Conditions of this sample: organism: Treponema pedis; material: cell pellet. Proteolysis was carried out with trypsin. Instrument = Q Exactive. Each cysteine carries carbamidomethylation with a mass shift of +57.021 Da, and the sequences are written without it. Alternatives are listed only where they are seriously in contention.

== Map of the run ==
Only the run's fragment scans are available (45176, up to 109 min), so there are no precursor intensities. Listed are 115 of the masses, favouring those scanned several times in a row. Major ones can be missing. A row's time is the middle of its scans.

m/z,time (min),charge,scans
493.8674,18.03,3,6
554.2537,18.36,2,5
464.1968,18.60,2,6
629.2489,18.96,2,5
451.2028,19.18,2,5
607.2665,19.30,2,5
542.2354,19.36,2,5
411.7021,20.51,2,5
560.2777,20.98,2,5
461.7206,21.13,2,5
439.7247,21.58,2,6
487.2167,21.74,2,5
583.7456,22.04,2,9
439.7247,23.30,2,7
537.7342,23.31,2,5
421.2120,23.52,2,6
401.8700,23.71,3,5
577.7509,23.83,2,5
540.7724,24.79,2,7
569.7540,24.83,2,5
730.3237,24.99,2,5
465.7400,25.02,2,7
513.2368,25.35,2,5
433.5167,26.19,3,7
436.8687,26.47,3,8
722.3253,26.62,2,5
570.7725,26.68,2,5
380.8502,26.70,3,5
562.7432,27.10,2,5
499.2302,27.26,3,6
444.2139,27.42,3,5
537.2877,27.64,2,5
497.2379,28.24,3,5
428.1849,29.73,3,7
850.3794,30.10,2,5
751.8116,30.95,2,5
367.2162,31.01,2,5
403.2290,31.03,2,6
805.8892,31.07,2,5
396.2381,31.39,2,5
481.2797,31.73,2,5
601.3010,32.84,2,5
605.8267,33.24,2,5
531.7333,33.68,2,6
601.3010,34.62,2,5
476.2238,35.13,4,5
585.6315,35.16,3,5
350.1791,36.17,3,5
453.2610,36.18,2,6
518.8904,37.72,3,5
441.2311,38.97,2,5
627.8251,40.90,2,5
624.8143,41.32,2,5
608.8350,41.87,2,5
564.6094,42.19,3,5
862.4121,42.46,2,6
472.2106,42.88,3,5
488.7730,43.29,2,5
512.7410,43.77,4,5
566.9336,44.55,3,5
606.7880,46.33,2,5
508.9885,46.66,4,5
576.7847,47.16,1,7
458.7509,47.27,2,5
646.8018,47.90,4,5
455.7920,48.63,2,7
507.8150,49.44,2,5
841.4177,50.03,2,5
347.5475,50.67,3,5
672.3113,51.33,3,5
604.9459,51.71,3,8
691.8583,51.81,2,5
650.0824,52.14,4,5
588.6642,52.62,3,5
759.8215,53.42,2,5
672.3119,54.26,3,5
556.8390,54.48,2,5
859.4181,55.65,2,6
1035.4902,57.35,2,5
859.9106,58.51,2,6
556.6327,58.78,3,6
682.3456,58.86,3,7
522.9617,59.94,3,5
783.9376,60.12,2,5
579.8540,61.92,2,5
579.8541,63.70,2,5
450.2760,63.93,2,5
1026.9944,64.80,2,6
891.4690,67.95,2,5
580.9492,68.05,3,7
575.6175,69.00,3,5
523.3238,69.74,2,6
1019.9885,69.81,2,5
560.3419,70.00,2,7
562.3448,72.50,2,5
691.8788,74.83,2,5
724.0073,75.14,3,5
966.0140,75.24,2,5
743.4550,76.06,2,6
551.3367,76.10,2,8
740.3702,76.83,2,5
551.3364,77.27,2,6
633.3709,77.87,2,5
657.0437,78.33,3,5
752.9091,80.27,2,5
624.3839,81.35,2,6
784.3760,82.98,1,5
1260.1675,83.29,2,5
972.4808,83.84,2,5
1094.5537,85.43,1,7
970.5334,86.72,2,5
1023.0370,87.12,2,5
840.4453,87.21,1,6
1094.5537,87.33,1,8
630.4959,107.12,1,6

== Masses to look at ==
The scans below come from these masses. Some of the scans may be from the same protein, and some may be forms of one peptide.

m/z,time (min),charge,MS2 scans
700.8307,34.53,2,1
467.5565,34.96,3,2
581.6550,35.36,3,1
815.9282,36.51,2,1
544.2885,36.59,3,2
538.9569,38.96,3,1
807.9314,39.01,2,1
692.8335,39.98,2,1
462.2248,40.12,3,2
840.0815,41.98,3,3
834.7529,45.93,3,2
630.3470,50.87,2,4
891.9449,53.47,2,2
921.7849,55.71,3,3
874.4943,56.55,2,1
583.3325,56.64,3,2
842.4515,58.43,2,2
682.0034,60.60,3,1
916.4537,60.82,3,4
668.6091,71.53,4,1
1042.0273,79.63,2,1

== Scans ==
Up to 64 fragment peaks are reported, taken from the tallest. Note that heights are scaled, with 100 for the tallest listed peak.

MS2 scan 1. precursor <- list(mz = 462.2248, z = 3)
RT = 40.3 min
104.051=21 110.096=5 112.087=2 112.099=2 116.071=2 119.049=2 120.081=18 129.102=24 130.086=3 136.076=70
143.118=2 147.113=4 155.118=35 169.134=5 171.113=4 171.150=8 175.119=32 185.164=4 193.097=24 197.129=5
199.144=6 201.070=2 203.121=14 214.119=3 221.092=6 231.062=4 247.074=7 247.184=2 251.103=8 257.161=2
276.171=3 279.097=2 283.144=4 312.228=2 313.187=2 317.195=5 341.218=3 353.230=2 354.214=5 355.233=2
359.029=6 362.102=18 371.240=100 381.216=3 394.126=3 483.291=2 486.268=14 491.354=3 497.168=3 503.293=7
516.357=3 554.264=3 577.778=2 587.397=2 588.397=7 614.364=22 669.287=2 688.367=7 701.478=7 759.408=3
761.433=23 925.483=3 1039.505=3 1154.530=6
Best candidate: VMDDYFKDPVR 0.99
Marked peaks:
104.051=21[imm(M)] 110.096=5[none] 112.087=2[imm(R-NH3)] 112.099=2[none] 116.071=2[none] 119.049=2[none] 120.081=18[imm(F)] 129.102=24[none] 130.086=3[none] 136.076=70[imm(Y)]
143.118=2[none] 147.113=4[none] 155.118=35[none] 169.134=5[internal-PV-CO] 171.113=4[none] 171.150=8[none] 175.119=32[y1] 185.164=4[none] 193.097=24[none] 197.129=5[internal-PV]
199.144=6[none] 201.070=2[none] 203.121=14[a2] 214.119=3[none] 221.092=6[none] 231.062=4[internal-DD] 247.074=7[internal-MD] 247.184=2[none] 251.103=8[internal-DY-CO] 257.161=2[y2-NH3]
276.171=3[internal-FK] 279.097=2[internal-DY] 283.144=4[none] 312.228=2[none] 313.187=2[none] 317.195=5[none] 341.218=3[none] 353.230=2[y3-H2O] 354.214=5[y3-NH3] 355.233=2[none]
359.029=6[none] 362.102=18[internal-MDD] 371.240=100[y3] 381.216=3[y6²⁺] 394.126=3[internal-DDY] 483.291=2[none] 486.268=14[y4] 491.354=3[none] 497.168=3[none] 503.293=7[none]
516.357=3[none] 554.264=3[internal-DYFK] 577.778=2[y9²⁺] 587.397=2[none] 588.397=7[none] 614.364=22[y5] 669.287=2[none] 688.367=7[none] 701.478=7[none] 759.408=3[none]
761.433=23[y6] 925.483=3[none] 1039.505=3[none] 1154.530=6[none]
Another precursor seems to contribute: VVIVGGVAGGASVAAR, charge 3, m/z 461.61; its peaks: b2 at 199.144, b3 at 312.228, y3 at 317.195, y5 at 503.293, y9 at 759.408

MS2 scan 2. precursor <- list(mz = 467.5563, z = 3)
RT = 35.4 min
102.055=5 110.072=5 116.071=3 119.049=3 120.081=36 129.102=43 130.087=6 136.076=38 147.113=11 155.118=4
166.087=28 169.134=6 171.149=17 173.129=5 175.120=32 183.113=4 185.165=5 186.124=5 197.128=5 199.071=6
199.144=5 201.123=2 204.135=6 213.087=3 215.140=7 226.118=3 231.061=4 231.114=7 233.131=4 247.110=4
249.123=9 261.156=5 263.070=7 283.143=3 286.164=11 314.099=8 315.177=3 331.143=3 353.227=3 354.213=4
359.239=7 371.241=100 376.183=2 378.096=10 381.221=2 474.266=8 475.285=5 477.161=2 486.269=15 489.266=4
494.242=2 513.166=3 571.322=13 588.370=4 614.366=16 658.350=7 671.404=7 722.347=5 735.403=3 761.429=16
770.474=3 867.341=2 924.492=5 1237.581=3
Compared with scan 1, this peptide measures about 15.99 Da heavier. The peaks in common include that scan's y1, y3, y4, y5, y6 and y6²⁺.
Best candidate: VM(+15.99)DDYFKDPVR 0.99
Marked peaks:
102.055=5[none] 110.072=5[none] 116.071=3[none] 119.049=3[none] 120.081=36[imm(F)] 129.102=43[none] 130.087=6[none] 136.076=38[imm(Y)] 147.113=11[none] 155.118=4[none]
166.087=28[none] 169.134=6[internal-PV-CO] 171.149=17[none] 173.129=5[none] 175.120=32[y1] 183.113=4[b2-CH4SO] 185.165=5[none] 186.124=5[y3²⁺] 197.128=5[internal-PV] 199.071=6[none]
199.144=5[none] 201.123=2[none] 204.135=6[none] 213.087=3[internal-DP] 215.140=7[none] 226.118=3[none] 231.061=4[internal-DD] 231.114=7[none] 233.131=4[none] 247.110=4[b2]
249.123=9[none] 261.156=5[none] 263.070=7[internal-M(+15.99)D] 283.143=3[none] 286.164=11[none] 314.099=8[none] 315.177=3[none] 331.143=3[none] 353.227=3[y3-H2O] 354.213=4[y3-NH3]
359.239=7[none] 371.241=100[y3] 376.183=2[none] 378.096=10[internal-M(+15.99)DD] 381.221=2[y6²⁺] 474.266=8[none] 475.285=5[none] 477.161=2[b4] 486.269=15[y4] 489.266=4[none]
494.242=2[none] 513.166=3[none] 571.322=13[none] 588.370=4[none] 614.366=16[y5] 658.350=7[none] 671.404=7[none] 722.347=5[none] 735.403=3[none] 761.429=16[y6]
770.474=3[none] 867.341=2[none] 924.492=5[y7] 1237.581=3[y10-CH4SO]

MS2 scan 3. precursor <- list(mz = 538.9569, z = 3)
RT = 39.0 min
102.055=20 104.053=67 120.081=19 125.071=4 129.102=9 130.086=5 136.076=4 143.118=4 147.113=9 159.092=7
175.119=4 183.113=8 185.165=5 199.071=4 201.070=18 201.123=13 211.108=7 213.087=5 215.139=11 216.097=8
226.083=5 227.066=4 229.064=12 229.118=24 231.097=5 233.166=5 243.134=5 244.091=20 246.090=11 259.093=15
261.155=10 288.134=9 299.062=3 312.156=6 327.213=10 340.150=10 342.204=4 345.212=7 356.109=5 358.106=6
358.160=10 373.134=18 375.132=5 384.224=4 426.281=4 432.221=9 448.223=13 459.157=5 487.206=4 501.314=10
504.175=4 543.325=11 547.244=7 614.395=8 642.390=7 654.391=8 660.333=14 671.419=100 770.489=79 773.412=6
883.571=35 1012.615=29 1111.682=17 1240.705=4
Best candidate: MNEEVEIVGIRPTK 0.99
Marked peaks:
102.055=20[imm(E)] 104.053=67[imm(M)] 120.081=19[none] 125.071=4[none] 129.102=9[y1-H2O] 130.086=5[y1-NH3] 136.076=4[none] 143.118=4[none] 147.113=9[y1] 159.092=7[none]
175.119=4[none] 183.113=8[none] 185.165=5[none] 199.071=4[none] 201.070=18[none] 201.123=13[internal-EV-CO] 211.108=7[internal-EV-H2O] 213.087=5[none] 215.139=11[internal-EI-CO] 216.097=8[internal-NE-CO]
226.083=5[internal-NE-H2O] 227.066=4[none] 229.064=12[b2-NH3] 229.118=24[internal-EV] 231.097=5[internal-EE-CO] 233.166=5[none] 243.134=5[internal-EI] 244.091=20[internal-NE] 246.090=11[b2] 259.093=15[internal-EE]
261.155=10[none] 288.134=9[none] 299.062=3[none] 312.156=6[none] 327.213=10[internal-GIR] 340.150=10[internal-EEV-H2O] 342.204=4[internal-VEI] 345.212=7[y3] 356.109=5[none] 358.106=6[b3-NH3]
358.160=10[internal-EEV] 373.134=18[internal-NEE] 375.132=5[b3] 384.224=4[none] 426.281=4[internal-VGIR] 432.221=9[none] 448.223=13[none] 459.157=5[none] 487.206=4[internal-EEVE] 501.314=10[y4]
504.175=4[b4] 543.325=11[none] 547.244=7[none] 614.395=8[y5] 642.390=7[none] 654.391=8[y6-NH3] 660.333=14[none] 671.419=100[y6] 770.489=79[y7] 773.412=6[none]
883.571=35[y8] 1012.615=29[y9] 1111.682=17[y10] 1240.705=4[none]

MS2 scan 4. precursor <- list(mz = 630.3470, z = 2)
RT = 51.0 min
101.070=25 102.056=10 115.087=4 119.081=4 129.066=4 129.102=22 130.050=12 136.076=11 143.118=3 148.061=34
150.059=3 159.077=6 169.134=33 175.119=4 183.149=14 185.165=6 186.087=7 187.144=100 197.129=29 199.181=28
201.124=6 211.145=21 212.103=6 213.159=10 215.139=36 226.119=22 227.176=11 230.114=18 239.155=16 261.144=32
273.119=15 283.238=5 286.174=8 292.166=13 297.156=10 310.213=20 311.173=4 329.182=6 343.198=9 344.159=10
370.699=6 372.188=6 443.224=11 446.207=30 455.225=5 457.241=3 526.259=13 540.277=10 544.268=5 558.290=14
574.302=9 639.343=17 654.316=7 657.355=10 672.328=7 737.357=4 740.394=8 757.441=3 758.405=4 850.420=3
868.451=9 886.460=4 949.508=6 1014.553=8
Best candidate: TIASGQVTQIIE 0.99
Marked peaks:
101.070=25[imm(Q)] 102.056=10[imm(E)] 115.087=4[none] 119.081=4[none] 129.066=4[none] 129.102=22[none] 130.050=12[y1-H2O] 136.076=11[none] 143.118=3[none] 148.061=34[y1]
150.059=3[none] 159.077=6[none] 169.134=33[none] 175.119=4[none] 183.149=14[none] 185.165=6[none] 186.087=7[none] 187.144=100[a2] 197.129=29[b2-H2O] 199.181=28[none]
201.124=6[none] 211.145=21[none] 212.103=6[none] 213.159=10[none] 215.139=36[b2] 226.119=22[none] 227.176=11[none] 230.114=18[none] 239.155=16[none] 261.144=32[y2]
273.119=15[internal-SGQ] 283.238=5[none] 286.174=8[b3] 292.166=13[none] 297.156=10[none] 310.213=20[none] 311.173=4[internal-QVT-H2O] 329.182=6[internal-QVT] 343.198=9[internal-TQI] 344.159=10[internal-ASGQ]
370.699=6[none] 372.188=6[internal-SGQV] 443.224=11[none] 446.207=30[none] 455.225=5[none] 457.241=3[internal-QVTQ] 526.259=13[none] 540.277=10[b6-H2O] 544.268=5[none] 558.290=14[b6]
574.302=9[none] 639.343=17[b7-H2O] 654.316=7[none] 657.355=10[b7] 672.328=7[none] 737.357=4[none] 740.394=8[b8-H2O] 757.441=3[none] 758.405=4[b8] 850.420=3[none]
868.451=9[b9-H2O] 886.460=4[b9] 949.508=6[none] 1014.553=8[none]

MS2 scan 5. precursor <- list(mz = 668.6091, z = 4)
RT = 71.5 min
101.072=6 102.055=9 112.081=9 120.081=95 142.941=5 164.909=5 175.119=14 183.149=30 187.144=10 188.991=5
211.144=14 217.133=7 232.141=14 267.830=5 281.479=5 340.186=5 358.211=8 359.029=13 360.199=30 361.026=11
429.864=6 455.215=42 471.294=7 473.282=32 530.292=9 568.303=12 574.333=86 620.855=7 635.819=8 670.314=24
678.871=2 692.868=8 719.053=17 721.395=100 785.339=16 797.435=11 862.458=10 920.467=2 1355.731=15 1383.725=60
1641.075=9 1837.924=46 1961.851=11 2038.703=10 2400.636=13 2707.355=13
Best candidate: DPVRDSDKPFLLPIEDIFTIQGR 0.99
Marked peaks:
101.072=6[imm(Q)] 102.055=9[imm(E)] 112.081=9[none] 120.081=95[imm(F)] 142.941=5[none] 164.909=5[none] 175.119=14[y1] 183.149=30[internal-LP-CO] 187.144=10[none] 188.991=5[none]
211.144=14[internal-LP] 217.133=7[none] 232.141=14[y2] 267.830=5[none] 281.479=5[none] 340.186=5[internal-PIE] 358.211=8[internal-PFL] 359.029=13[none] 360.199=30[y3] 361.026=11[none]
429.864=6[none] 455.215=42[internal-PIED] 471.294=7[internal-PFLL] 473.282=32[y4] 530.292=9[none] 568.303=12[none] 574.333=86[y5] 620.855=7[none] 635.819=8[b11²⁺] 670.314=24[b6]
678.871=2[none] 692.868=8[y12-NH3²⁺] 719.053=17[none] 721.395=100[y6] 785.339=16[b7] 797.435=11[b14²⁺] 862.458=10[none] 920.467=2[none] 1355.731=15[a12] 1383.725=60[b12]
1641.075=9[none] 1837.924=46[b16] 1961.851=11[none] 2038.703=10[none] 2400.636=13[none] 2707.355=13[none]

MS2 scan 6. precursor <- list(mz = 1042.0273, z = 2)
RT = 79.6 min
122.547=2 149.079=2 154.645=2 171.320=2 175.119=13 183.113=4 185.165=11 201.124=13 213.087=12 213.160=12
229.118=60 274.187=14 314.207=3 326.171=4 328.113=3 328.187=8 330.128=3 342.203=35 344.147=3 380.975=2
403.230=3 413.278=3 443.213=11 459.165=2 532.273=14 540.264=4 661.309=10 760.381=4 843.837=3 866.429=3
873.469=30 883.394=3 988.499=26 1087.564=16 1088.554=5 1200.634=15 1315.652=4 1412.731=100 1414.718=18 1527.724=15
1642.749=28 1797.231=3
Best candidate: IDLVDDPDLVDLVEEEVR 0.99
Marked peaks:
122.547=2[none] 149.079=2[none] 154.645=2[none] 171.320=2[none] 175.119=13[y1] 183.113=4[none] 185.165=11[internal-LV-CO] 201.124=13[a2] 213.087=12[internal-DP] 213.160=12[internal-LV]
229.118=60[b2] 274.187=14[y2] 314.207=3[a3] 326.171=4[internal-PDL] 328.113=3[internal-DDP] 328.187=8[internal-DLV] 330.128=3[internal-VDD] 342.203=35[b3] 344.147=3[none] 380.975=2[none]
403.230=3[y3] 413.278=3[none] 443.213=11[internal-DLVD] 459.165=2[none] 532.273=14[y4] 540.264=4[internal-PDLVD] 661.309=10[y5] 760.381=4[y6] 843.837=3[none] 866.429=3[none]
873.469=30[y7] 883.394=3[b8] 988.499=26[y8] 1087.564=16[y9] 1088.554=5[none] 1200.634=15[y10] 1315.652=4[y11] 1412.731=100[y12] 1414.718=18[none] 1527.724=15[none]
1642.749=28[none] 1797.231=3[none]

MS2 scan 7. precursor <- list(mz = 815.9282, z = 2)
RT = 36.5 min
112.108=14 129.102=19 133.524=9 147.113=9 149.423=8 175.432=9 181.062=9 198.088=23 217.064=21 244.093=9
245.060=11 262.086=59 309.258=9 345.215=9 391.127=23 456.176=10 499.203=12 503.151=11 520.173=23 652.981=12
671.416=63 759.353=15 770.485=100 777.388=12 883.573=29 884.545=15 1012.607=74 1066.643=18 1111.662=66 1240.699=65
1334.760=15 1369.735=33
Relative to scan 3, the neutral mass is about 15.99 Da heavier. Shared peaks include that scan's y1, y3, y6, y7, y8, y9 and y10. Shifted by that mass: scan 3's b2 to 262.086, b3 to 391.127, b4 to 520.173.
Best candidate: M(+15.99)NEEVEIVGIRPTK 0.99
Marked peaks:
112.108=14[none] 129.102=19[y1-H2O] 133.524=9[none] 147.113=9[y1] 149.423=8[none] 175.432=9[none] 181.062=9[none] 198.088=23[b2-CH4SO] 217.064=21[none] 244.093=9[internal-NE]
245.060=11[b2-NH3] 262.086=59[b2] 309.258=9[none] 345.215=9[y3] 391.127=23[b3] 456.176=10[none] 499.203=12[none] 503.151=11[b4-NH3] 520.173=23[b4] 652.981=12[none]
671.416=63[y6] 759.353=15[none] 770.485=100[y7] 777.388=12[none] 883.573=29[y8] 884.545=15[none] 1012.607=74[y9] 1066.643=18[none] 1111.662=66[y10] 1240.699=65[none]
1334.760=15[none] 1369.735=33[none]

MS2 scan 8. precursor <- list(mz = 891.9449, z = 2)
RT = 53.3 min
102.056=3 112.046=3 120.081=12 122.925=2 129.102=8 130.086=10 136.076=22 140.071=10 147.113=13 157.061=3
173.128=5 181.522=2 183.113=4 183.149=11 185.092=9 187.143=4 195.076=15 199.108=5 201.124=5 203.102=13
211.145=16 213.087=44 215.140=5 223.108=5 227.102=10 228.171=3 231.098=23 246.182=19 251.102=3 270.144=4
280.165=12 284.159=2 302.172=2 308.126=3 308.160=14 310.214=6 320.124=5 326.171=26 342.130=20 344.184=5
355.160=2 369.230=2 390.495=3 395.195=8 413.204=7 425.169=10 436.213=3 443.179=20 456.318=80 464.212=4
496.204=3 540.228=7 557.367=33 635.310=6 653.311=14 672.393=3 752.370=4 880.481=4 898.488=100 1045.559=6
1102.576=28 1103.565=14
Best candidate: ETLSSYGFPEDTPIVK 0.99
Marked peaks:
102.056=3[a1] 112.046=3[none] 120.081=12[imm(F)] 122.925=2[none] 129.102=8[y1-H2O] 130.086=10[y1-NH3] 136.076=22[imm(Y)] 140.071=10[none] 147.113=13[y1] 157.061=3[none]
173.128=5[internal-LS-CO] 181.522=2[none] 183.113=4[internal-LS-H2O] 183.149=11[internal-PI-CO] 185.092=9[none] 187.143=4[internal-TL-CO] 195.076=15[none] 199.108=5[internal-TP] 201.124=5[internal-LS] 203.102=13[a2]
211.145=16[internal-PI] 213.087=44[b2-H2O] 215.140=5[internal-TL] 223.108=5[internal-SY-CO] 227.102=10[internal-PE] 228.171=3[y2-H2O] 231.098=23[b2] 246.182=19[y2] 251.102=3[internal-SY] 270.144=4[none]
280.165=12[none] 284.159=2[internal-TLS-H2O] 302.172=2[internal-TLS] 308.126=3[internal-SYG] 308.160=14[none] 310.214=6[internal-PIV] 320.124=5[none] 326.171=26[b3-H2O] 342.130=20[internal-PED] 344.184=5[b3]
355.160=2[none] 369.230=2[none] 390.495=3[none] 395.195=8[none] 413.204=7[b4-H2O] 425.169=10[none] 436.213=3[none] 443.179=20[internal-PEDT] 456.318=80[y4] 464.212=4[none]
496.204=3[none] 540.228=7[internal-PEDTP] 557.367=33[y5] 635.310=6[none] 653.311=14[internal-PEDTPI] 672.393=3[y6] 752.370=4[none] 880.481=4[y8-H2O] 898.488=100[y8] 1045.559=6[y9]
1102.576=28[y10] 1103.565=14[none]

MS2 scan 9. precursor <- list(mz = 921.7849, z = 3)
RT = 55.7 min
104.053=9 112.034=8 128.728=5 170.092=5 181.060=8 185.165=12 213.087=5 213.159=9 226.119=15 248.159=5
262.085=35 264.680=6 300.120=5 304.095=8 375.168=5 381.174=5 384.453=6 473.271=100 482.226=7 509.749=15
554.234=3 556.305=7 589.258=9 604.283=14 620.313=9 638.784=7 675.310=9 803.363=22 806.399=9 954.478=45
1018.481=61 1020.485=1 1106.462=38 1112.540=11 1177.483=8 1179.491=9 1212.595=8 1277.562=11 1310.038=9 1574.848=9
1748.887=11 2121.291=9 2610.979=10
Best candidate: NM(+15.99)ITGAAQMDGAVLVVSAPDSVM(+15.99)PQTK 0.90
Marked peaks:
104.053=9[imm(M)] 112.034=8[none] 128.728=5[none] 170.092=5[none] 181.060=8[none] 185.165=12[internal-VL-CO] 213.087=5[internal-PD] 213.159=9[internal-VL] 226.119=15[internal-PQ] 248.159=5[y2]
262.085=35[b2] 264.680=6[none] 300.120=5[internal-PDS] 304.095=8[internal-MDG] 375.168=5[b3] 381.174=5[none] 384.453=6[none] 473.271=100[y4] 482.226=7[none] 509.749=15[y9²⁺]
554.234=3[none] 556.305=7[y5-CH4SO] 589.258=9[none] 604.283=14[b6] 620.313=9[y5] 638.784=7[none] 675.310=9[b7] 803.363=22[b8] 806.399=9[y7] 954.478=45[none]
1018.481=61[y9] 1020.485=1[none] 1106.462=38[b11] 1112.540=11[none] 1177.483=8[b12] 1179.491=9[none] 1212.595=8[none] 1277.562=11[none] 1310.038=9[none] 1574.848=9[none]
1748.887=11[none] 2121.291=9[none] 2610.979=10[none]

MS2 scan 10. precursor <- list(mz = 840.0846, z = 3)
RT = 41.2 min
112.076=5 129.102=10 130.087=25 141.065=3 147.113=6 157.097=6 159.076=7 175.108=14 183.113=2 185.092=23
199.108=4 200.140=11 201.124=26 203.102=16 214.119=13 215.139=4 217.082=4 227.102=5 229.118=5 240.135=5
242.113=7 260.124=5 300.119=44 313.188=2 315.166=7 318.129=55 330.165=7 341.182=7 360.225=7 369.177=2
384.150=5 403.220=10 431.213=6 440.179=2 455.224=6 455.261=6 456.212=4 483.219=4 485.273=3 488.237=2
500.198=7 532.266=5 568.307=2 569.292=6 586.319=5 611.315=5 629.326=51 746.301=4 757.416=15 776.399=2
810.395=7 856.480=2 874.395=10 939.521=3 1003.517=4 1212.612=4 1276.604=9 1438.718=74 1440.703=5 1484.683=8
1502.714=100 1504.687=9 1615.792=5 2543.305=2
Best candidate: TTDITGTVNLPEGTDM(+15.99)VKPGDNVK 0.99
Marked peaks:
112.076=5[none] 129.102=10[y1-H2O] 130.087=25[y1-NH3] 141.065=3[internal-TG-H2O] 147.113=6[y1] 157.097=6[none] 159.076=7[internal-TG] 175.108=14[a2] 183.113=2[internal-TV-H2O] 185.092=23[b2-H2O]
199.108=4[internal-PE-CO] 200.140=11[none] 201.124=26[internal-TV] 203.102=16[b2] 214.119=13[internal-VN] 215.139=4[internal-IT] 217.082=4[internal-TD] 227.102=5[internal-PE] 229.118=5[internal-DI] 240.135=5[none]
242.113=7[internal-TGT-H2O] 260.124=5[internal-TGT] 300.119=44[b3-H2O] 313.188=2[none] 315.166=7[y6²⁺] 318.129=55[b3] 330.165=7[internal-TDI] 341.182=7[none] 360.225=7[y3] 369.177=2[none]
384.150=5[internal-PGDN] 403.220=10[a4] 431.213=6[b4] 440.179=2[none] 455.224=6[none] 455.261=6[none] 456.212=4[none] 483.219=4[internal-PGDNV] 485.273=3[none] 488.237=2[none]
500.198=7[internal-PEGTD] 532.266=5[b5] 568.307=2[none] 569.292=6[none] 586.319=5[none] 611.315=5[y6-H2O] 629.326=51[y6] 746.301=4[none] 757.416=15[y7] 776.399=2[none]
810.395=7[none] 856.480=2[y8] 874.395=10[none] 939.521=3[y9-CH4SO] 1003.517=4[y9] 1212.612=4[none] 1276.604=9[y12] 1438.718=74[y14-CH4SO] 1440.703=5[none] 1484.683=8[none]
1502.714=100[y14] 1504.687=9[none] 1615.792=5[y15] 2543.305=2[none]

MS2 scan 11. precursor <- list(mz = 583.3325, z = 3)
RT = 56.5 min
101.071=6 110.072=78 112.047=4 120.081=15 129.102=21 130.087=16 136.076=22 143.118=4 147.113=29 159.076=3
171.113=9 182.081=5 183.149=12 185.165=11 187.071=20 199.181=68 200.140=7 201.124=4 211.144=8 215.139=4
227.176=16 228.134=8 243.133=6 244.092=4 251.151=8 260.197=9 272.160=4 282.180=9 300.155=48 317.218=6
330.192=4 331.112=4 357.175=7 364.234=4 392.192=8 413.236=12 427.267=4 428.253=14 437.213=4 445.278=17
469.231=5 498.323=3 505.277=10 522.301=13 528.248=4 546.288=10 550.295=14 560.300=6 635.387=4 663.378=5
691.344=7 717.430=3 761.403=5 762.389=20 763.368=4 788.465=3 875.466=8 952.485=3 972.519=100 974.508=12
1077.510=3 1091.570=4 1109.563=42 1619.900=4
Best candidate: ILGELIHPIAMDQGLK 0.99
Marked peaks:
101.071=6[imm(Q)] 110.072=78[imm(H)] 112.047=4[none] 120.081=15[none] 129.102=21[y1-H2O] 130.087=16[y1-NH3] 136.076=22[none] 143.118=4[internal-LG-CO] 147.113=29[y1] 159.076=3[internal-GE-CO]
171.113=9[internal-LG] 182.081=5[none] 183.149=12[internal-PI-CO] 185.165=11[none] 187.071=20[internal-GE] 199.181=68[a2] 200.140=7[none] 201.124=4[none] 211.144=8[internal-PI] 215.139=4[internal-EL-CO]
227.176=16[b2] 228.134=8[none] 243.133=6[internal-EL] 244.092=4[internal-DQ] 251.151=8[internal-IH] 260.197=9[y2] 272.160=4[none] 282.180=9[internal-PIA] 300.155=48[internal-LGE] 317.218=6[y3]
330.192=4[none] 331.112=4[none] 357.175=7[none] 364.234=4[internal-LIH] 392.192=8[none] 413.236=12[b4] 427.267=4[y4-H2O] 428.253=14[y4-NH3] 437.213=4[none] 445.278=17[y4]
469.231=5[none] 498.323=3[none] 505.277=10[none] 522.301=13[none] 528.248=4[internal-PIAMD] 546.288=10[y10-H2O²⁺] 550.295=14[none] 560.300=6[y5] 635.387=4[none] 663.378=5[none]
691.344=7[y6] 717.430=3[none] 761.403=5[y14²⁺] 762.389=20[y7] 763.368=4[none] 788.465=3[none] 875.466=8[y8] 952.485=3[none] 972.519=100[y9] 974.508=12[none]
1077.510=3[none] 1091.570=4[y10-H2O] 1109.563=42[y10] 1619.900=4[none]

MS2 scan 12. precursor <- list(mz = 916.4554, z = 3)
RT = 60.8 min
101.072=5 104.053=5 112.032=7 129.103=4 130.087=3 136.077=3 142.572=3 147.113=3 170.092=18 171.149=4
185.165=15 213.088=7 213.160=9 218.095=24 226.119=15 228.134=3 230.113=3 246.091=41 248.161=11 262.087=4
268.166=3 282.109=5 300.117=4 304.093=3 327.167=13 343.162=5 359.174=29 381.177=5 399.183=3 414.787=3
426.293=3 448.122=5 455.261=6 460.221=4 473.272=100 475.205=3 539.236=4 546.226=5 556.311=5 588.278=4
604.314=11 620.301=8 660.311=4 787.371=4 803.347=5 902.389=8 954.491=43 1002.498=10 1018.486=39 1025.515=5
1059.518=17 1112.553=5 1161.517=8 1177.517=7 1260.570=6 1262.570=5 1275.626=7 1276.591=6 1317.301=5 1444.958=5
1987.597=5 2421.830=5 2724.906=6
Relative to scan 9, the neutral mass is about 15.99 Da lighter. Recurring here: that scan's y2, y4, y5 and y9. Shifted by that mass: that scan's b2 to 246.091, b3 to 359.174, b8 to 787.371.
Best candidate: NMITGAAQMDGAVLVVSAPDSVM(+15.99)PQTK 0.99
Marked peaks:
101.072=5[imm(Q)] 104.053=5[imm(M)] 112.032=7[none] 129.103=4[y1-H2O] 130.087=3[y1-NH3] 136.077=3[none] 142.572=3[none] 147.113=3[y1] 170.092=18[none] 171.149=4[none]
185.165=15[internal-VL-CO] 213.088=7[internal-PD] 213.160=9[internal-VL] 218.095=24[a2] 226.119=15[internal-PQ] 228.134=3[y4-H2O²⁺] 230.113=3[internal-QT] 246.091=41[b2] 248.161=11[y2] 262.087=4[none]
268.166=3[none] 282.109=5[internal-PDS-H2O] 300.117=4[internal-PDS] 304.093=3[internal-MDG] 327.167=13[internal-PQT] 343.162=5[internal-DGAV] 359.174=29[b3] 381.177=5[none] 399.183=3[none] 414.787=3[none]
426.293=3[none] 448.122=5[none] 455.261=6[y4-H2O] 460.221=4[b4] 473.272=100[y4] 475.205=3[none] 539.236=4[none] 546.226=5[internal-PDSVM(+15.99)] 556.311=5[y5-CH4SO] 588.278=4[b6]
604.314=11[none] 620.301=8[y5] 660.311=4[none] 787.371=4[b8] 803.347=5[none] 902.389=8[none] 954.491=43[y9-CH4SO] 1002.498=10[none] 1018.486=39[y9] 1025.515=5[none]
1059.518=17[none] 1112.553=5[y11-CH4SO] 1161.517=8[none] 1177.517=7[none] 1260.570=6[b13] 1262.570=5[none] 1275.626=7[y12] 1276.591=6[none] 1317.301=5[none] 1444.958=5[none]
1987.597=5[none] 2421.830=5[none] 2724.906=6[none]

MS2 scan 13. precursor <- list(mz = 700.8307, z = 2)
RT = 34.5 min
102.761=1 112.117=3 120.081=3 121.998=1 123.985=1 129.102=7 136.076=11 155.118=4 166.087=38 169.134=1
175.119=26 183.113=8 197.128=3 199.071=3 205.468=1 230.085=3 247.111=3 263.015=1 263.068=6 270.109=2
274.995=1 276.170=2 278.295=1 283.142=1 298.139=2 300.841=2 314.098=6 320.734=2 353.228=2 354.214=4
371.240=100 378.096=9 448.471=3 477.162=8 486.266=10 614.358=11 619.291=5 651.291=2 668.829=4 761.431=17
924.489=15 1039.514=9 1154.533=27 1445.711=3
Same neutral mass as scan 2, in a different charge state. The peaks in common include that scan's b2, b4, y1, y3, y4, y5, y6 and y7.
Best candidate: VM(+15.99)DDYFKDPVR 0.99
Marked peaks:
102.761=1[none] 112.117=3[none] 120.081=3[imm(F)] 121.998=1[none] 123.985=1[none] 129.102=7[none] 136.076=11[imm(Y)] 155.118=4[none] 166.087=38[none] 169.134=1[internal-PV-CO]
175.119=26[y1] 183.113=8[b2-CH4SO] 197.128=3[internal-PV] 199.071=3[none] 205.468=1[none] 230.085=3[none] 247.111=3[b2] 263.015=1[none] 263.068=6[internal-M(+15.99)D] 270.109=2[none]
274.995=1[none] 276.170=2[internal-FK] 278.295=1[none] 283.142=1[none] 298.139=2[b3-CH4SO] 300.841=2[none] 314.098=6[none] 320.734=2[none] 353.228=2[y3-H2O] 354.214=4[y3-NH3]
371.240=100[y3] 378.096=9[internal-M(+15.99)DD] 448.471=3[none] 477.162=8[b4] 486.266=10[y4] 614.358=11[y5] 619.291=5[y10-CH4SO²⁺] 651.291=2[y10²⁺] 668.829=4[precursor-CH4SO²⁺] 761.431=17[y6]
924.489=15[y7] 1039.514=9[y8] 1154.533=27[y9] 1445.711=3[none]

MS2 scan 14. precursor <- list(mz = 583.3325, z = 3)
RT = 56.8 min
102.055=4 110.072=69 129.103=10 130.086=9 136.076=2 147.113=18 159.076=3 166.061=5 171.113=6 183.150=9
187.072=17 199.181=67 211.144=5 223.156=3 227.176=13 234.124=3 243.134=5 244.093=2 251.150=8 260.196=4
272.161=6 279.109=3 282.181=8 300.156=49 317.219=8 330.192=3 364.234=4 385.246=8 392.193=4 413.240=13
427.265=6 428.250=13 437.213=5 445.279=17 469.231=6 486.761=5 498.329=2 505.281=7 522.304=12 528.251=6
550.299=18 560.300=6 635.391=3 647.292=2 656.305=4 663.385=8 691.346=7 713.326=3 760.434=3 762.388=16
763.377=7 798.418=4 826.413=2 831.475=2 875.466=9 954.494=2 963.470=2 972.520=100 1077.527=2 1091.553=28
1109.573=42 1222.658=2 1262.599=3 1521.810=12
The same precursor as scan 11 and at about the same time. The peaks in common include scan 11's y3, y4, y5, y6, y7, y8, y9 and y10.
Best candidate: ILGELIHPIAMDQGLK 0.99
Marked peaks:
102.055=4[imm(E)] 110.072=69[imm(H)] 129.103=10[y1-H2O] 130.086=9[y1-NH3] 136.076=2[none] 147.113=18[y1] 159.076=3[internal-GE-CO] 166.061=5[none] 171.113=6[internal-LG] 183.150=9[internal-PI-CO]
187.072=17[internal-GE] 199.181=67[a2] 211.144=5[internal-PI] 223.156=3[internal-IH-CO] 227.176=13[b2] 234.124=3[none] 243.134=5[internal-EL] 244.093=2[internal-DQ] 251.150=8[internal-IH] 260.196=4[y2]
272.161=6[none] 279.109=3[none] 282.181=8[internal-PIA] 300.156=49[internal-LGE] 317.219=8[y3] 330.192=3[none] 364.234=4[internal-LIH] 385.246=8[a4] 392.193=4[none] 413.240=13[b4]
427.265=6[y4-H2O] 428.250=13[y4-NH3] 437.213=5[none] 445.279=17[y4] 469.231=6[none] 486.761=5[y9²⁺] 498.329=2[none] 505.281=7[none] 522.304=12[none] 528.251=6[internal-PIAMD]
550.299=18[none] 560.300=6[y5] 635.391=3[none] 647.292=2[none] 656.305=4[internal-PIAMDQ] 663.385=8[none] 691.346=7[y6] 713.326=3[none] 760.434=3[none] 762.388=16[y7]
763.377=7[none] 798.418=4[none] 826.413=2[none] 831.475=2[none] 875.466=9[y8] 954.494=2[none] 963.470=2[none] 972.520=100[y9] 1077.527=2[none] 1091.553=28[none]
1109.573=42[y10] 1222.658=2[y11] 1262.599=3[none] 1521.810=12[y14]

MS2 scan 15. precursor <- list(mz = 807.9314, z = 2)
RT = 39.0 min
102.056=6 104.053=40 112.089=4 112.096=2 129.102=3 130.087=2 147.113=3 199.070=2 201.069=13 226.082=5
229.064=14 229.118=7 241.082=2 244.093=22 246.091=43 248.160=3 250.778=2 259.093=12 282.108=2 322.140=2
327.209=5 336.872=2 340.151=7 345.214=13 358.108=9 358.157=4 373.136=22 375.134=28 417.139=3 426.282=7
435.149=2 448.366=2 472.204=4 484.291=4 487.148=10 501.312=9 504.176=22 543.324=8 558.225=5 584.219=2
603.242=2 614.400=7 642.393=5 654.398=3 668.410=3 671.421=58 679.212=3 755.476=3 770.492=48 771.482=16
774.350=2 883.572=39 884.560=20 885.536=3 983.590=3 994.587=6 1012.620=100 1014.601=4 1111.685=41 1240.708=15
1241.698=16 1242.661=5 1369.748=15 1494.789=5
The same neutral mass as scan 3, in a different charge state and at about the same time. Recurring here: scan 3's y3, y4, y5, y6, y7, y8, y9 and y10.
Best candidate: MNEEVEIVGIRPTK 0.99
Marked peaks:
102.056=6[imm(E)] 104.053=40[imm(M)] 112.089=4[imm(R-NH3)] 112.096=2[none] 129.102=3[y1-H2O] 130.087=2[y1-NH3] 147.113=3[y1] 199.070=2[none] 201.069=13[none] 226.082=5[internal-NE-H2O]
229.064=14[b2-NH3] 229.118=7[internal-EV] 241.082=2[internal-EE-H2O] 244.093=22[internal-NE] 246.091=43[b2] 248.160=3[y2] 250.778=2[none] 259.093=12[internal-EE] 282.108=2[none] 322.140=2[none]
327.209=5[none] 336.872=2[none] 340.151=7[none] 345.214=13[y3] 358.108=9[b3-NH3] 358.157=4[none] 373.136=22[internal-NEE] 375.134=28[b3] 417.139=3[none] 426.282=7[internal-VGIR]
435.149=2[none] 448.366=2[none] 472.204=4[internal-NEEV] 484.291=4[y4-NH3] 487.148=10[b4-NH3] 501.312=9[y4] 504.176=22[b4] 543.324=8[none] 558.225=5[none] 584.219=2[none]
603.242=2[b5] 614.400=7[y5] 642.393=5[none] 654.398=3[y6-NH3] 668.410=3[none] 671.421=58[y6] 679.212=3[none] 755.476=3[none] 770.492=48[y7] 771.482=16[none]
774.350=2[none] 883.572=39[y8] 884.560=20[none] 885.536=3[none] 983.590=3[none] 994.587=6[none] 1012.620=100[y9] 1014.601=4[none] 1111.685=41[y10] 1240.708=15[none]
1241.698=16[none] 1242.661=5[none] 1369.748=15[none] 1494.789=5[none]

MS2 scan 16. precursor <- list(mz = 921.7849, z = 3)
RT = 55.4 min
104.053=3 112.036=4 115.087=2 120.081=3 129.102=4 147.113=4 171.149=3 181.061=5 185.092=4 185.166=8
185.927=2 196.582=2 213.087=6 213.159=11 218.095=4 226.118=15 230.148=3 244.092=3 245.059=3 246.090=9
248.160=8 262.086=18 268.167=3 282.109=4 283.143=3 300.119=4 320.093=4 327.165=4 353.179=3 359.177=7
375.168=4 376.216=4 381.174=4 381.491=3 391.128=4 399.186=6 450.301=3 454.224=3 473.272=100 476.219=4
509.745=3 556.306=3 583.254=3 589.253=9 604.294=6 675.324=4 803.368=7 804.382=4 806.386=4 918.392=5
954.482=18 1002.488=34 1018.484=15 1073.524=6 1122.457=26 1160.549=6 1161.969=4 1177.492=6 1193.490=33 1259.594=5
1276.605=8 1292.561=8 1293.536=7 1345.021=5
Same precursor as scan 9 and at about the same time. A modification may sit on another residue here, which would move the fragments between the two sites. Shared peaks include that scan's b2, b3, b7, b8, y2 and y4.
Best candidate: NM(+15.99)ITGAAQM(+15.99)DGAVLVVSAPDSVMPQTK 0.99
Marked peaks:
104.053=3[imm(M)] 112.036=4[none] 115.087=2[none] 120.081=3[none] 129.102=4[y1-H2O] 147.113=4[y1] 171.149=3[none] 181.061=5[none] 185.092=4[internal-PD-CO] 185.166=8[internal-VL-CO]
185.927=2[none] 196.582=2[none] 213.087=6[internal-PD] 213.159=11[internal-VL] 218.095=4[none] 226.118=15[internal-PQ] 230.148=3[y2-H2O] 244.092=3[internal-DGA] 245.059=3[b2-NH3] 246.090=9[none]
248.160=8[y2] 262.086=18[b2] 268.167=3[none] 282.109=4[internal-PDS-H2O] 283.143=3[none] 300.119=4[internal-PDS] 320.093=4[internal-M(+15.99)DG] 327.165=4[internal-PQT] 353.179=3[none] 359.177=7[none]
375.168=4[b3] 376.216=4[y3] 381.174=4[none] 381.491=3[none] 391.128=4[internal-QM(+15.99)D] 399.186=6[internal-PDSV] 450.301=3[none] 454.224=3[none] 473.272=100[y4] 476.219=4[b4]
509.745=3[none] 556.306=3[none] 583.254=3[none] 589.253=9[none] 604.294=6[none] 675.324=4[b7] 803.368=7[b8] 804.382=4[none] 806.386=4[none] 918.392=5[none]
954.482=18[none] 1002.488=34[y9] 1018.484=15[none] 1073.524=6[y10] 1122.457=26[b11] 1160.549=6[y11] 1161.969=4[none] 1177.492=6[none] 1193.490=33[b12] 1259.594=5[none]
1276.605=8[none] 1292.561=8[b13] 1293.536=7[none] 1345.021=5[none]

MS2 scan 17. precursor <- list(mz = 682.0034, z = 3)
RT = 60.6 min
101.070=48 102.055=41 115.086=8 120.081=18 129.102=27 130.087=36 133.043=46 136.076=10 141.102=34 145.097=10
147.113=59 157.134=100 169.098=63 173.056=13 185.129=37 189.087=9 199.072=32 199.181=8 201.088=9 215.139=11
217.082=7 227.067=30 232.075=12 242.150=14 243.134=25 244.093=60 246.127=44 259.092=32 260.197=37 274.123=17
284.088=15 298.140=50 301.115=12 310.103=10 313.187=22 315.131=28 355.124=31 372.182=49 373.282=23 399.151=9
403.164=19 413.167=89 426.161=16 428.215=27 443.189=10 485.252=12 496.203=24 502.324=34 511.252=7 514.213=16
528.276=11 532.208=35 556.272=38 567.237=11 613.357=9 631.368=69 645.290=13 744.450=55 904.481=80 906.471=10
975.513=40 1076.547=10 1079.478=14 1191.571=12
Best candidate: ALQDGAPAEDTACIEELLK 0.99
Marked peaks:
101.070=48[imm(Q)] 102.055=41[imm(E)] 115.086=8[none] 120.081=18[none] 129.102=27[y1-H2O] 130.087=36[y1-NH3] 133.043=46[imm(C(cam))] 136.076=10[none] 141.102=34[none] 145.097=10[none]
147.113=59[y1] 157.134=100[a2] 169.098=63[none] 173.056=13[none] 185.129=37[b2] 189.087=9[none] 199.072=32[none] 199.181=8[none] 201.088=9[none] 215.139=11[none]
217.082=7[none] 227.067=30[none] 232.075=12[none] 242.150=14[none] 243.134=25[none] 244.093=60[internal-DGA] 246.127=44[none] 259.092=32[none] 260.197=37[y2] 274.123=17[none]
284.088=15[none] 298.140=50[internal-PAE] 301.115=12[internal-QDG] 310.103=10[none] 313.187=22[b3] 315.131=28[none] 355.124=31[none] 372.182=49[none] 373.282=23[y3] 399.151=9[none]
403.164=19[internal-CIE] 413.167=89[internal-PAED] 426.161=16[none] 428.215=27[b4] 443.189=10[none] 485.252=12[none] 496.203=24[none] 502.324=34[y4] 511.252=7[none] 514.213=16[internal-PAEDT]
528.276=11[a6] 532.208=35[internal-CIEE] 556.272=38[b6] 567.237=11[none] 613.357=9[y5-H2O] 631.368=69[y5] 645.290=13[none] 744.450=55[y6] 904.481=80[y7] 906.471=10[none]
975.513=40[y8] 1076.547=10[none] 1079.478=14[none] 1191.571=12[none]

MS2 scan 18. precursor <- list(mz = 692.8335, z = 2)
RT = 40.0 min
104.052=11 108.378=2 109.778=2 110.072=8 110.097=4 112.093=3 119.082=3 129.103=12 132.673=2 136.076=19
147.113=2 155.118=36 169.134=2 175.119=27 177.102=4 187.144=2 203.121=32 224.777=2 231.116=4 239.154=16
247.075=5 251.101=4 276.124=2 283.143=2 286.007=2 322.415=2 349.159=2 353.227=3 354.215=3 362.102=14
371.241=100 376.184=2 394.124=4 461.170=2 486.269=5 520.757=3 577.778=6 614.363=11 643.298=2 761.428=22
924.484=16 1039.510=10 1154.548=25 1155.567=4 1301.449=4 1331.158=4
Same neutral mass as scan 1, in a different charge state and at about the same time. The peaks in common include that scan's y1, y3, y4, y5, y6 and y9²⁺.
Best candidate: VMDDYFKDPVR 0.99
Marked peaks:
104.052=11[imm(M)] 108.378=2[none] 109.778=2[none] 110.072=8[none] 110.097=4[none] 112.093=3[none] 119.082=3[none] 129.103=12[none] 132.673=2[none] 136.076=19[imm(Y)]
147.113=2[none] 155.118=36[none] 169.134=2[none] 175.119=27[y1] 177.102=4[none] 187.144=2[none] 203.121=32[a2] 224.777=2[none] 231.116=4[b2] 239.154=16[none]
247.075=5[internal-MD] 251.101=4[none] 276.124=2[none] 283.143=2[none] 286.007=2[none] 322.415=2[none] 349.159=2[none] 353.227=3[y3-H2O] 354.215=3[y3-NH3] 362.102=14[internal-MDD]
371.241=100[y3] 376.184=2[none] 394.124=4[internal-DDY] 461.170=2[b4] 486.269=5[y4] 520.757=3[none] 577.778=6[y9²⁺] 614.363=11[y5] 643.298=2[y10²⁺] 761.428=22[y6]
924.484=16[y7] 1039.510=10[y8] 1154.548=25[y9] 1155.567=4[none] 1301.449=4[none] 1331.158=4[none]

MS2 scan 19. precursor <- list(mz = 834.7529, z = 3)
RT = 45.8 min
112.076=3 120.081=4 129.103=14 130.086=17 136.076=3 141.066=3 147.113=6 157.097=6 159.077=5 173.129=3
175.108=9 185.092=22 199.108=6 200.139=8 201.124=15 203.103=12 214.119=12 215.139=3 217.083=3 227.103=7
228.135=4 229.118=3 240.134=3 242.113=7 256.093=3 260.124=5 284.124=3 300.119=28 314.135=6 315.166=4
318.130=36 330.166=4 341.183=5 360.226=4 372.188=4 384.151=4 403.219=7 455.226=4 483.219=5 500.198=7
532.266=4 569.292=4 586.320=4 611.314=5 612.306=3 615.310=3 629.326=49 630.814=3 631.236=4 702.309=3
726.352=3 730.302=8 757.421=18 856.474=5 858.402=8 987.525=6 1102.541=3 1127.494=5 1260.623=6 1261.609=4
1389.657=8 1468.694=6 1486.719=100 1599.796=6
Against scan 10, this peptide measures about 16.00 Da lighter. The peaks in common include scan 10's b3, b5, y1, y3, y6, y6²⁺, y7 and y8. Moved by the same mass: scan 10's y9 to 987.525, y12 to 1260.623, y14 to 1486.719, y15 to 1599.796.
Best candidate: TTDITGTVNLPEGTDMVKPGDNVK 0.99
Marked peaks:
112.076=3[none] 120.081=4[none] 129.103=14[y1-H2O] 130.086=17[y1-NH3] 136.076=3[none] 141.066=3[internal-TG-H2O] 147.113=6[y1] 157.097=6[none] 159.077=5[internal-TG] 173.129=3[internal-TV-CO]
175.108=9[a2] 185.092=22[b2-H2O] 199.108=6[internal-PE-CO] 200.139=8[internal-NL-CO] 201.124=15[internal-TV] 203.103=12[b2] 214.119=12[internal-VN] 215.139=3[internal-IT] 217.083=3[internal-TD] 227.103=7[internal-PE]
228.135=4[internal-NL] 229.118=3[internal-DI] 240.134=3[none] 242.113=7[internal-TGT-H2O] 256.093=3[none] 260.124=5[internal-TGT] 284.124=3[internal-PEG] 300.119=28[b3-H2O] 314.135=6[none] 315.166=4[y6²⁺]
318.130=36[b3] 330.166=4[internal-TDI] 341.183=5[none] 360.226=4[y3] 372.188=4[internal-GTVN] 384.151=4[internal-PGDN] 403.219=7[none] 455.226=4[none] 483.219=5[internal-PGDNV] 500.198=7[internal-PEGTD]
532.266=4[b5] 569.292=4[none] 586.320=4[none] 611.314=5[y6-H2O] 612.306=3[y6-NH3] 615.310=3[none] 629.326=49[y6] 630.814=3[y12²⁺] 631.236=4[internal-PEGTDM] 702.309=3[none]
726.352=3[none] 730.302=8[none] 757.421=18[y7] 856.474=5[y8] 858.402=8[none] 987.525=6[y9] 1102.541=3[y10] 1127.494=5[none] 1260.623=6[y12] 1261.609=4[none]
1389.657=8[y13] 1468.694=6[y14-H2O] 1486.719=100[y14] 1599.796=6[y15]

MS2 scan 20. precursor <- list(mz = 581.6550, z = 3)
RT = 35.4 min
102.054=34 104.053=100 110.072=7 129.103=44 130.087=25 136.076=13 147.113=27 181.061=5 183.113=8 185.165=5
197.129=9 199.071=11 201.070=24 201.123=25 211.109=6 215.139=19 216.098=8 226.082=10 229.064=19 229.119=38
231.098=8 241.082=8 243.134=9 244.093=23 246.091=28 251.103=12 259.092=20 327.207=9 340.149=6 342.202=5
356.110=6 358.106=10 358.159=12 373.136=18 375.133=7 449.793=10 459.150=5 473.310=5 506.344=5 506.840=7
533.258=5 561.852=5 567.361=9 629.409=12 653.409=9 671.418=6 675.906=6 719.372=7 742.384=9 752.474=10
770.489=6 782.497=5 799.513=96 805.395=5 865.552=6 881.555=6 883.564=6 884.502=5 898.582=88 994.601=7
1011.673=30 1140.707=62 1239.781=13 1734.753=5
Against scan 3, this peptide measures about 128.09 Da heavier. Recurring here: that scan's b2, b3 and y1. Shifted by that mass: scan 3's y3 to 473.310 (y4 here), y4 to 629.409 (y5 here), y6 to 799.513 (y7 here), y7 to 898.582 (y8 here), y8 to 1011.673 (y9 here).
Best candidate: MNEEVEIVGIRPTKK 0.99
Marked peaks:
102.054=34[imm(E)] 104.053=100[imm(M)] 110.072=7[none] 129.103=44[y1-H2O] 130.087=25[y1-NH3] 136.076=13[none] 147.113=27[y1] 181.061=5[none] 183.113=8[none] 185.165=5[none]
197.129=9[none] 199.071=11[none] 201.070=24[none] 201.123=25[internal-EV-CO] 211.109=6[internal-EV-H2O] 215.139=19[internal-EI-CO] 216.098=8[internal-NE-CO] 226.082=10[internal-NE-H2O] 229.064=19[b2-NH3] 229.119=38[internal-EV]
231.098=8[internal-EE-CO] 241.082=8[internal-EE-H2O] 243.134=9[internal-EI] 244.093=23[internal-NE] 246.091=28[b2] 251.103=12[none] 259.092=20[internal-EE] 327.207=9[none] 340.149=6[internal-EEV-H2O] 342.202=5[internal-VEI]
356.110=6[none] 358.106=10[b3-NH3] 358.159=12[internal-EEV] 373.136=18[internal-NEE] 375.133=7[b3] 449.793=10[y8²⁺] 459.150=5[none] 473.310=5[y4] 506.344=5[y9²⁺] 506.840=7[none]
533.258=5[none] 561.852=5[y10-H2O²⁺] 567.361=9[none] 629.409=12[y5] 653.409=9[none] 671.418=6[none] 675.906=6[y12-H2O²⁺] 719.372=7[none] 742.384=9[none] 752.474=10[none]
770.489=6[none] 782.497=5[y7-NH3] 799.513=96[y7] 805.395=5[none] 865.552=6[none] 881.555=6[y8-NH3] 883.564=6[none] 884.502=5[none] 898.582=88[y8] 994.601=7[none]
1011.673=30[y9] 1140.707=62[y10] 1239.781=13[y11] 1734.753=5[none]

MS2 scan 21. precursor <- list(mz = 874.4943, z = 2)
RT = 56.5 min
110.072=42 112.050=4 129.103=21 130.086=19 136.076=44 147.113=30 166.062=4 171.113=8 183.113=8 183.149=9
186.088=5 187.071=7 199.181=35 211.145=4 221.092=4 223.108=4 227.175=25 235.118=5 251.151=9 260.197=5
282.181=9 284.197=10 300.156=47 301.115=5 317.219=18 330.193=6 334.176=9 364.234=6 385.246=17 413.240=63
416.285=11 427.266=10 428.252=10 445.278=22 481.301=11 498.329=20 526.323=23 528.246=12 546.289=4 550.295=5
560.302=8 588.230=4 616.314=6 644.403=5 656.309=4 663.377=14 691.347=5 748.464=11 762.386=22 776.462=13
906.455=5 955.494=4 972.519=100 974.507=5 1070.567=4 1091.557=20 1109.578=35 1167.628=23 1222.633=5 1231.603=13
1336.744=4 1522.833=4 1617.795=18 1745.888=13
Same neutral mass as scan 11, at another charge and at about the same time. The peaks in common include scan 11's y2, y3, y4, y5, y6, y7, y9 and y10.
Best candidate: ILGELIHPIAMDQGLK 0.99
Marked peaks:
110.072=42[imm(H)] 112.050=4[none] 129.103=21[y1-H2O] 130.086=19[y1-NH3] 136.076=44[none] 147.113=30[y1] 166.062=4[none] 171.113=8[none] 183.113=8[none] 183.149=9[internal-PI-CO]
186.088=5[internal-QG] 187.071=7[internal-GE] 199.181=35[a2] 211.145=4[internal-PI] 221.092=4[none] 223.108=4[none] 227.175=25[b2] 235.118=5[internal-HP] 251.151=9[internal-IH] 260.197=5[y2]
282.181=9[internal-PIA] 284.197=10[b3] 300.156=47[internal-LGE] 301.115=5[internal-DQG] 317.219=18[y3] 330.193=6[none] 334.176=9[none] 364.234=6[internal-LIH] 385.246=17[a4] 413.240=63[b4]
416.285=11[none] 427.266=10[y4-H2O] 428.252=10[y4-NH3] 445.278=22[y4] 481.301=11[none] 498.329=20[a5] 526.323=23[b5] 528.246=12[internal-PIAMD] 546.289=4[y10-H2O²⁺] 550.295=5[none]
560.302=8[y5] 588.230=4[none] 616.314=6[none] 644.403=5[none] 656.309=4[internal-PIAMDQ] 663.377=14[none] 691.347=5[y6] 748.464=11[none] 762.386=22[y7] 776.462=13[b7]
906.455=5[none] 955.494=4[y9-NH3] 972.519=100[y9] 974.507=5[none] 1070.567=4[none] 1091.557=20[y10-H2O] 1109.578=35[y10] 1167.628=23[none] 1222.633=5[none] 1231.603=13[none]
1336.744=4[none] 1522.833=4[none] 1617.795=18[none] 1745.888=13[none]
Another precursor seems to contribute: IGYANPDLM(+15.99)DLDVGIK, charge 2, m/z 875.44; its peaks: b2 at 171.113, b3 at 334.176, y4 at 416.285, b6 at 616.314, y8 at 906.455

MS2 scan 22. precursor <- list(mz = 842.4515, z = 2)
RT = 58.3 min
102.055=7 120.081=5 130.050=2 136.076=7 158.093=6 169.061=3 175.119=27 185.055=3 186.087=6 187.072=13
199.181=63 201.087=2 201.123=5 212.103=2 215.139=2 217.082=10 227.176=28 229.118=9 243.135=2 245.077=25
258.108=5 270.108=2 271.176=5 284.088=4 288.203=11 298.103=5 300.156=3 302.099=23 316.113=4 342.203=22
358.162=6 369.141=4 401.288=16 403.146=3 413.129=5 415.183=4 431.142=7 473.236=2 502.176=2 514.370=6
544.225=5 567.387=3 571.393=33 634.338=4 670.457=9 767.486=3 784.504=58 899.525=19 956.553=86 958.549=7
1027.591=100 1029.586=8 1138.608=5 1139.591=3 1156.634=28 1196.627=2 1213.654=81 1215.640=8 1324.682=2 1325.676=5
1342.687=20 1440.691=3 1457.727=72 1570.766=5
Best candidate: LLDEGEAGDNVGLLLR 0.99
Marked peaks:
102.055=7[imm(E)] 120.081=5[none] 130.050=2[none] 136.076=7[none] 158.093=6[y1-NH3] 169.061=3[internal-EG-H2O] 175.119=27[y1] 185.055=3[none] 186.087=6[none] 187.072=13[internal-EG]
199.181=63[a2] 201.087=2[internal-EA] 201.123=5[internal-LD-CO] 212.103=2[none] 215.139=2[none] 217.082=10[internal-DE-CO] 227.176=28[b2] 229.118=9[internal-LD] 243.135=2[none] 245.077=25[internal-DE]
258.108=5[internal-GEA] 270.108=2[none] 271.176=5[y2-NH3] 284.088=4[internal-DEG-H2O] 288.203=11[y2] 298.103=5[internal-EGE-H2O] 300.156=3[none] 302.099=23[internal-DEG] 316.113=4[internal-EGE] 342.203=22[b3]
358.162=6[internal-LDE] 369.141=4[none] 401.288=16[y3] 403.146=3[none] 413.129=5[none] 415.183=4[internal-LDEG] 431.142=7[internal-DEGE] 473.236=2[none] 502.176=2[none] 514.370=6[y4]
544.225=5[none] 567.387=3[none] 571.393=33[y5] 634.338=4[none] 670.457=9[y6] 767.486=3[none] 784.504=58[y7] 899.525=19[y8] 956.553=86[y9] 958.549=7[none]
1027.591=100[y10] 1029.586=8[none] 1138.608=5[none] 1139.591=3[none] 1156.634=28[y11] 1196.627=2[y12-NH3] 1213.654=81[y12] 1215.640=8[none] 1324.682=2[y13-H2O] 1325.676=5[y13-NH3]
1342.687=20[y13] 1440.691=3[y14-NH3] 1457.727=72[y14] 1570.766=5[none]

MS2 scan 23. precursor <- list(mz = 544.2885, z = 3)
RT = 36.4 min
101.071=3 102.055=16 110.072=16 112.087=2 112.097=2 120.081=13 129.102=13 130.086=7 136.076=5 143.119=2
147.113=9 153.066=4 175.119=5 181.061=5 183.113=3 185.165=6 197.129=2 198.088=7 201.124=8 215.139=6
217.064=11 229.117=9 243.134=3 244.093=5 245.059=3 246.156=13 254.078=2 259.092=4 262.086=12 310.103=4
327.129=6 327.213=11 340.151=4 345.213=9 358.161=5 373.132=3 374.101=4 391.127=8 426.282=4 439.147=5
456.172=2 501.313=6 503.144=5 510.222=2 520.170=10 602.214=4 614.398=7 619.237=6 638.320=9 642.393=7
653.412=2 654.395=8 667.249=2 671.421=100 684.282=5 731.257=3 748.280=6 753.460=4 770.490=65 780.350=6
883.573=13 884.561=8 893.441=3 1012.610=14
The same neutral mass as scan 7, in a different charge state and at about the same time. Shared peaks include scan 7's b3, b4, y1, y3, y6, y7, y8 and y9.
Best candidate: M(+15.99)NEEVEIVGIRPTK 0.99
Marked peaks:
101.071=3[none] 102.055=16[imm(E)] 110.072=16[none] 112.087=2[imm(R-NH3)] 112.097=2[none] 120.081=13[none] 129.102=13[y1-H2O] 130.086=7[y1-NH3] 136.076=5[none] 143.119=2[none]
147.113=9[y1] 153.066=4[none] 175.119=5[none] 181.061=5[none] 183.113=3[none] 185.165=6[none] 197.129=2[none] 198.088=7[b2-CH4SO] 201.124=8[internal-EV-CO] 215.139=6[internal-EI-CO]
217.064=11[none] 229.117=9[internal-EV] 243.134=3[internal-EI] 244.093=5[internal-NE] 245.059=3[b2-NH3] 246.156=13[none] 254.078=2[none] 259.092=4[internal-EE] 262.086=12[b2] 310.103=4[none]
327.129=6[b3-CH4SO] 327.213=11[internal-GIR] 340.151=4[internal-EEV-H2O] 345.213=9[y3] 358.161=5[internal-EEV] 373.132=3[none] 374.101=4[b3-NH3] 391.127=8[b3] 426.282=4[internal-VGIR] 439.147=5[none]
456.172=2[b4-CH4SO] 501.313=6[y4] 503.144=5[b4-NH3] 510.222=2[none] 520.170=10[b4] 602.214=4[b5-NH3] 614.398=7[y5] 619.237=6[b5] 638.320=9[none] 642.393=7[none]
653.412=2[y6-H2O] 654.395=8[y6-NH3] 667.249=2[none] 671.421=100[y6] 684.282=5[b6-CH4SO] 731.257=3[b6-NH3] 748.280=6[b6] 753.460=4[y7-NH3] 770.490=65[y7] 780.350=6[none]
883.573=13[y8] 884.561=8[none] 893.441=3[none] 1012.610=14[y9]

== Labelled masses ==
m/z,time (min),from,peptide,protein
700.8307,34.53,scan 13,VM(+15.99)DDYFKDPVR,a variant or close relative of tuf
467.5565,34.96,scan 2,VM(+15.99)DDYFKDPVR,a variant or close relative of tuf
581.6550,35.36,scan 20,MNEEVEIVGIRPTKK,a variant or close relative of tuf
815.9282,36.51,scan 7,M(+15.99)NEEVEIVGIRPTK,a variant or close relative of tuf
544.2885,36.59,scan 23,M(+15.99)NEEVEIVGIRPTK,a variant or close relative of tuf
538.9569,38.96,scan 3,MNEEVEIVGIRPTK,a variant or close relative of tuf
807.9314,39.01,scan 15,MNEEVEIVGIRPTK,a variant or close relative of tuf
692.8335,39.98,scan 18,VMDDYFKDPVR,a variant or close relative of tuf
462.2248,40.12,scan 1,VMDDYFKDPVR,a variant or close relative of tuf
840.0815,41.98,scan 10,TTDITGTVNLPEGTDM(+15.99)VKPGDNVK,a variant or close relative of tuf
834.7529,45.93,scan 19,TTDITGTVNLPEGTDMVKPGDNVK,a variant or close relative of tuf
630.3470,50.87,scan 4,TIASGQVTQIIE,a variant or close relative of tuf
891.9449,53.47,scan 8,ETLSSYGFPEDTPIVK,a variant or close relative of tuf
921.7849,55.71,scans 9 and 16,NM(+15.99)ITGAAQM(+15.99)DGAVLVVSAPDSVMPQTK,a variant or close relative of tuf
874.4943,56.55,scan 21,ILGELIHPIAMDQGLK,a variant or close relative of tuf
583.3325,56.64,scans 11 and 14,ILGELIHPIAMDQGLK,a variant or close relative of tuf
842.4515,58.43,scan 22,LLDEGEAGDNVGLLLR,a variant or close relative of tuf
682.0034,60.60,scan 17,ALQDGAPAEDTACIEELLK,a variant or close relative of tuf
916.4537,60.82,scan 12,NMITGAAQMDGAVLVVSAPDSVM(+15.99)PQTK,a variant or close relative of tuf
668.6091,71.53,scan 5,DPVRDSDKPFLLPIEDIFTIQGR,a variant or close relative of tuf
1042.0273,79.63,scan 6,IDLVDDPDLVDLVEEEVR,a variant or close relative of tuf

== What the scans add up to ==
- Scans 1, 2, 3, 4, 5, 6, 7, 8, 9, 10, 11, 12, 13, 14, 15, 16, 17, 18, 19, 20, 21, 22 and 23: 12 peptides of Elongation factor Tu (tuf, A0AA87NW34, Treponema medium) or of its close relatives.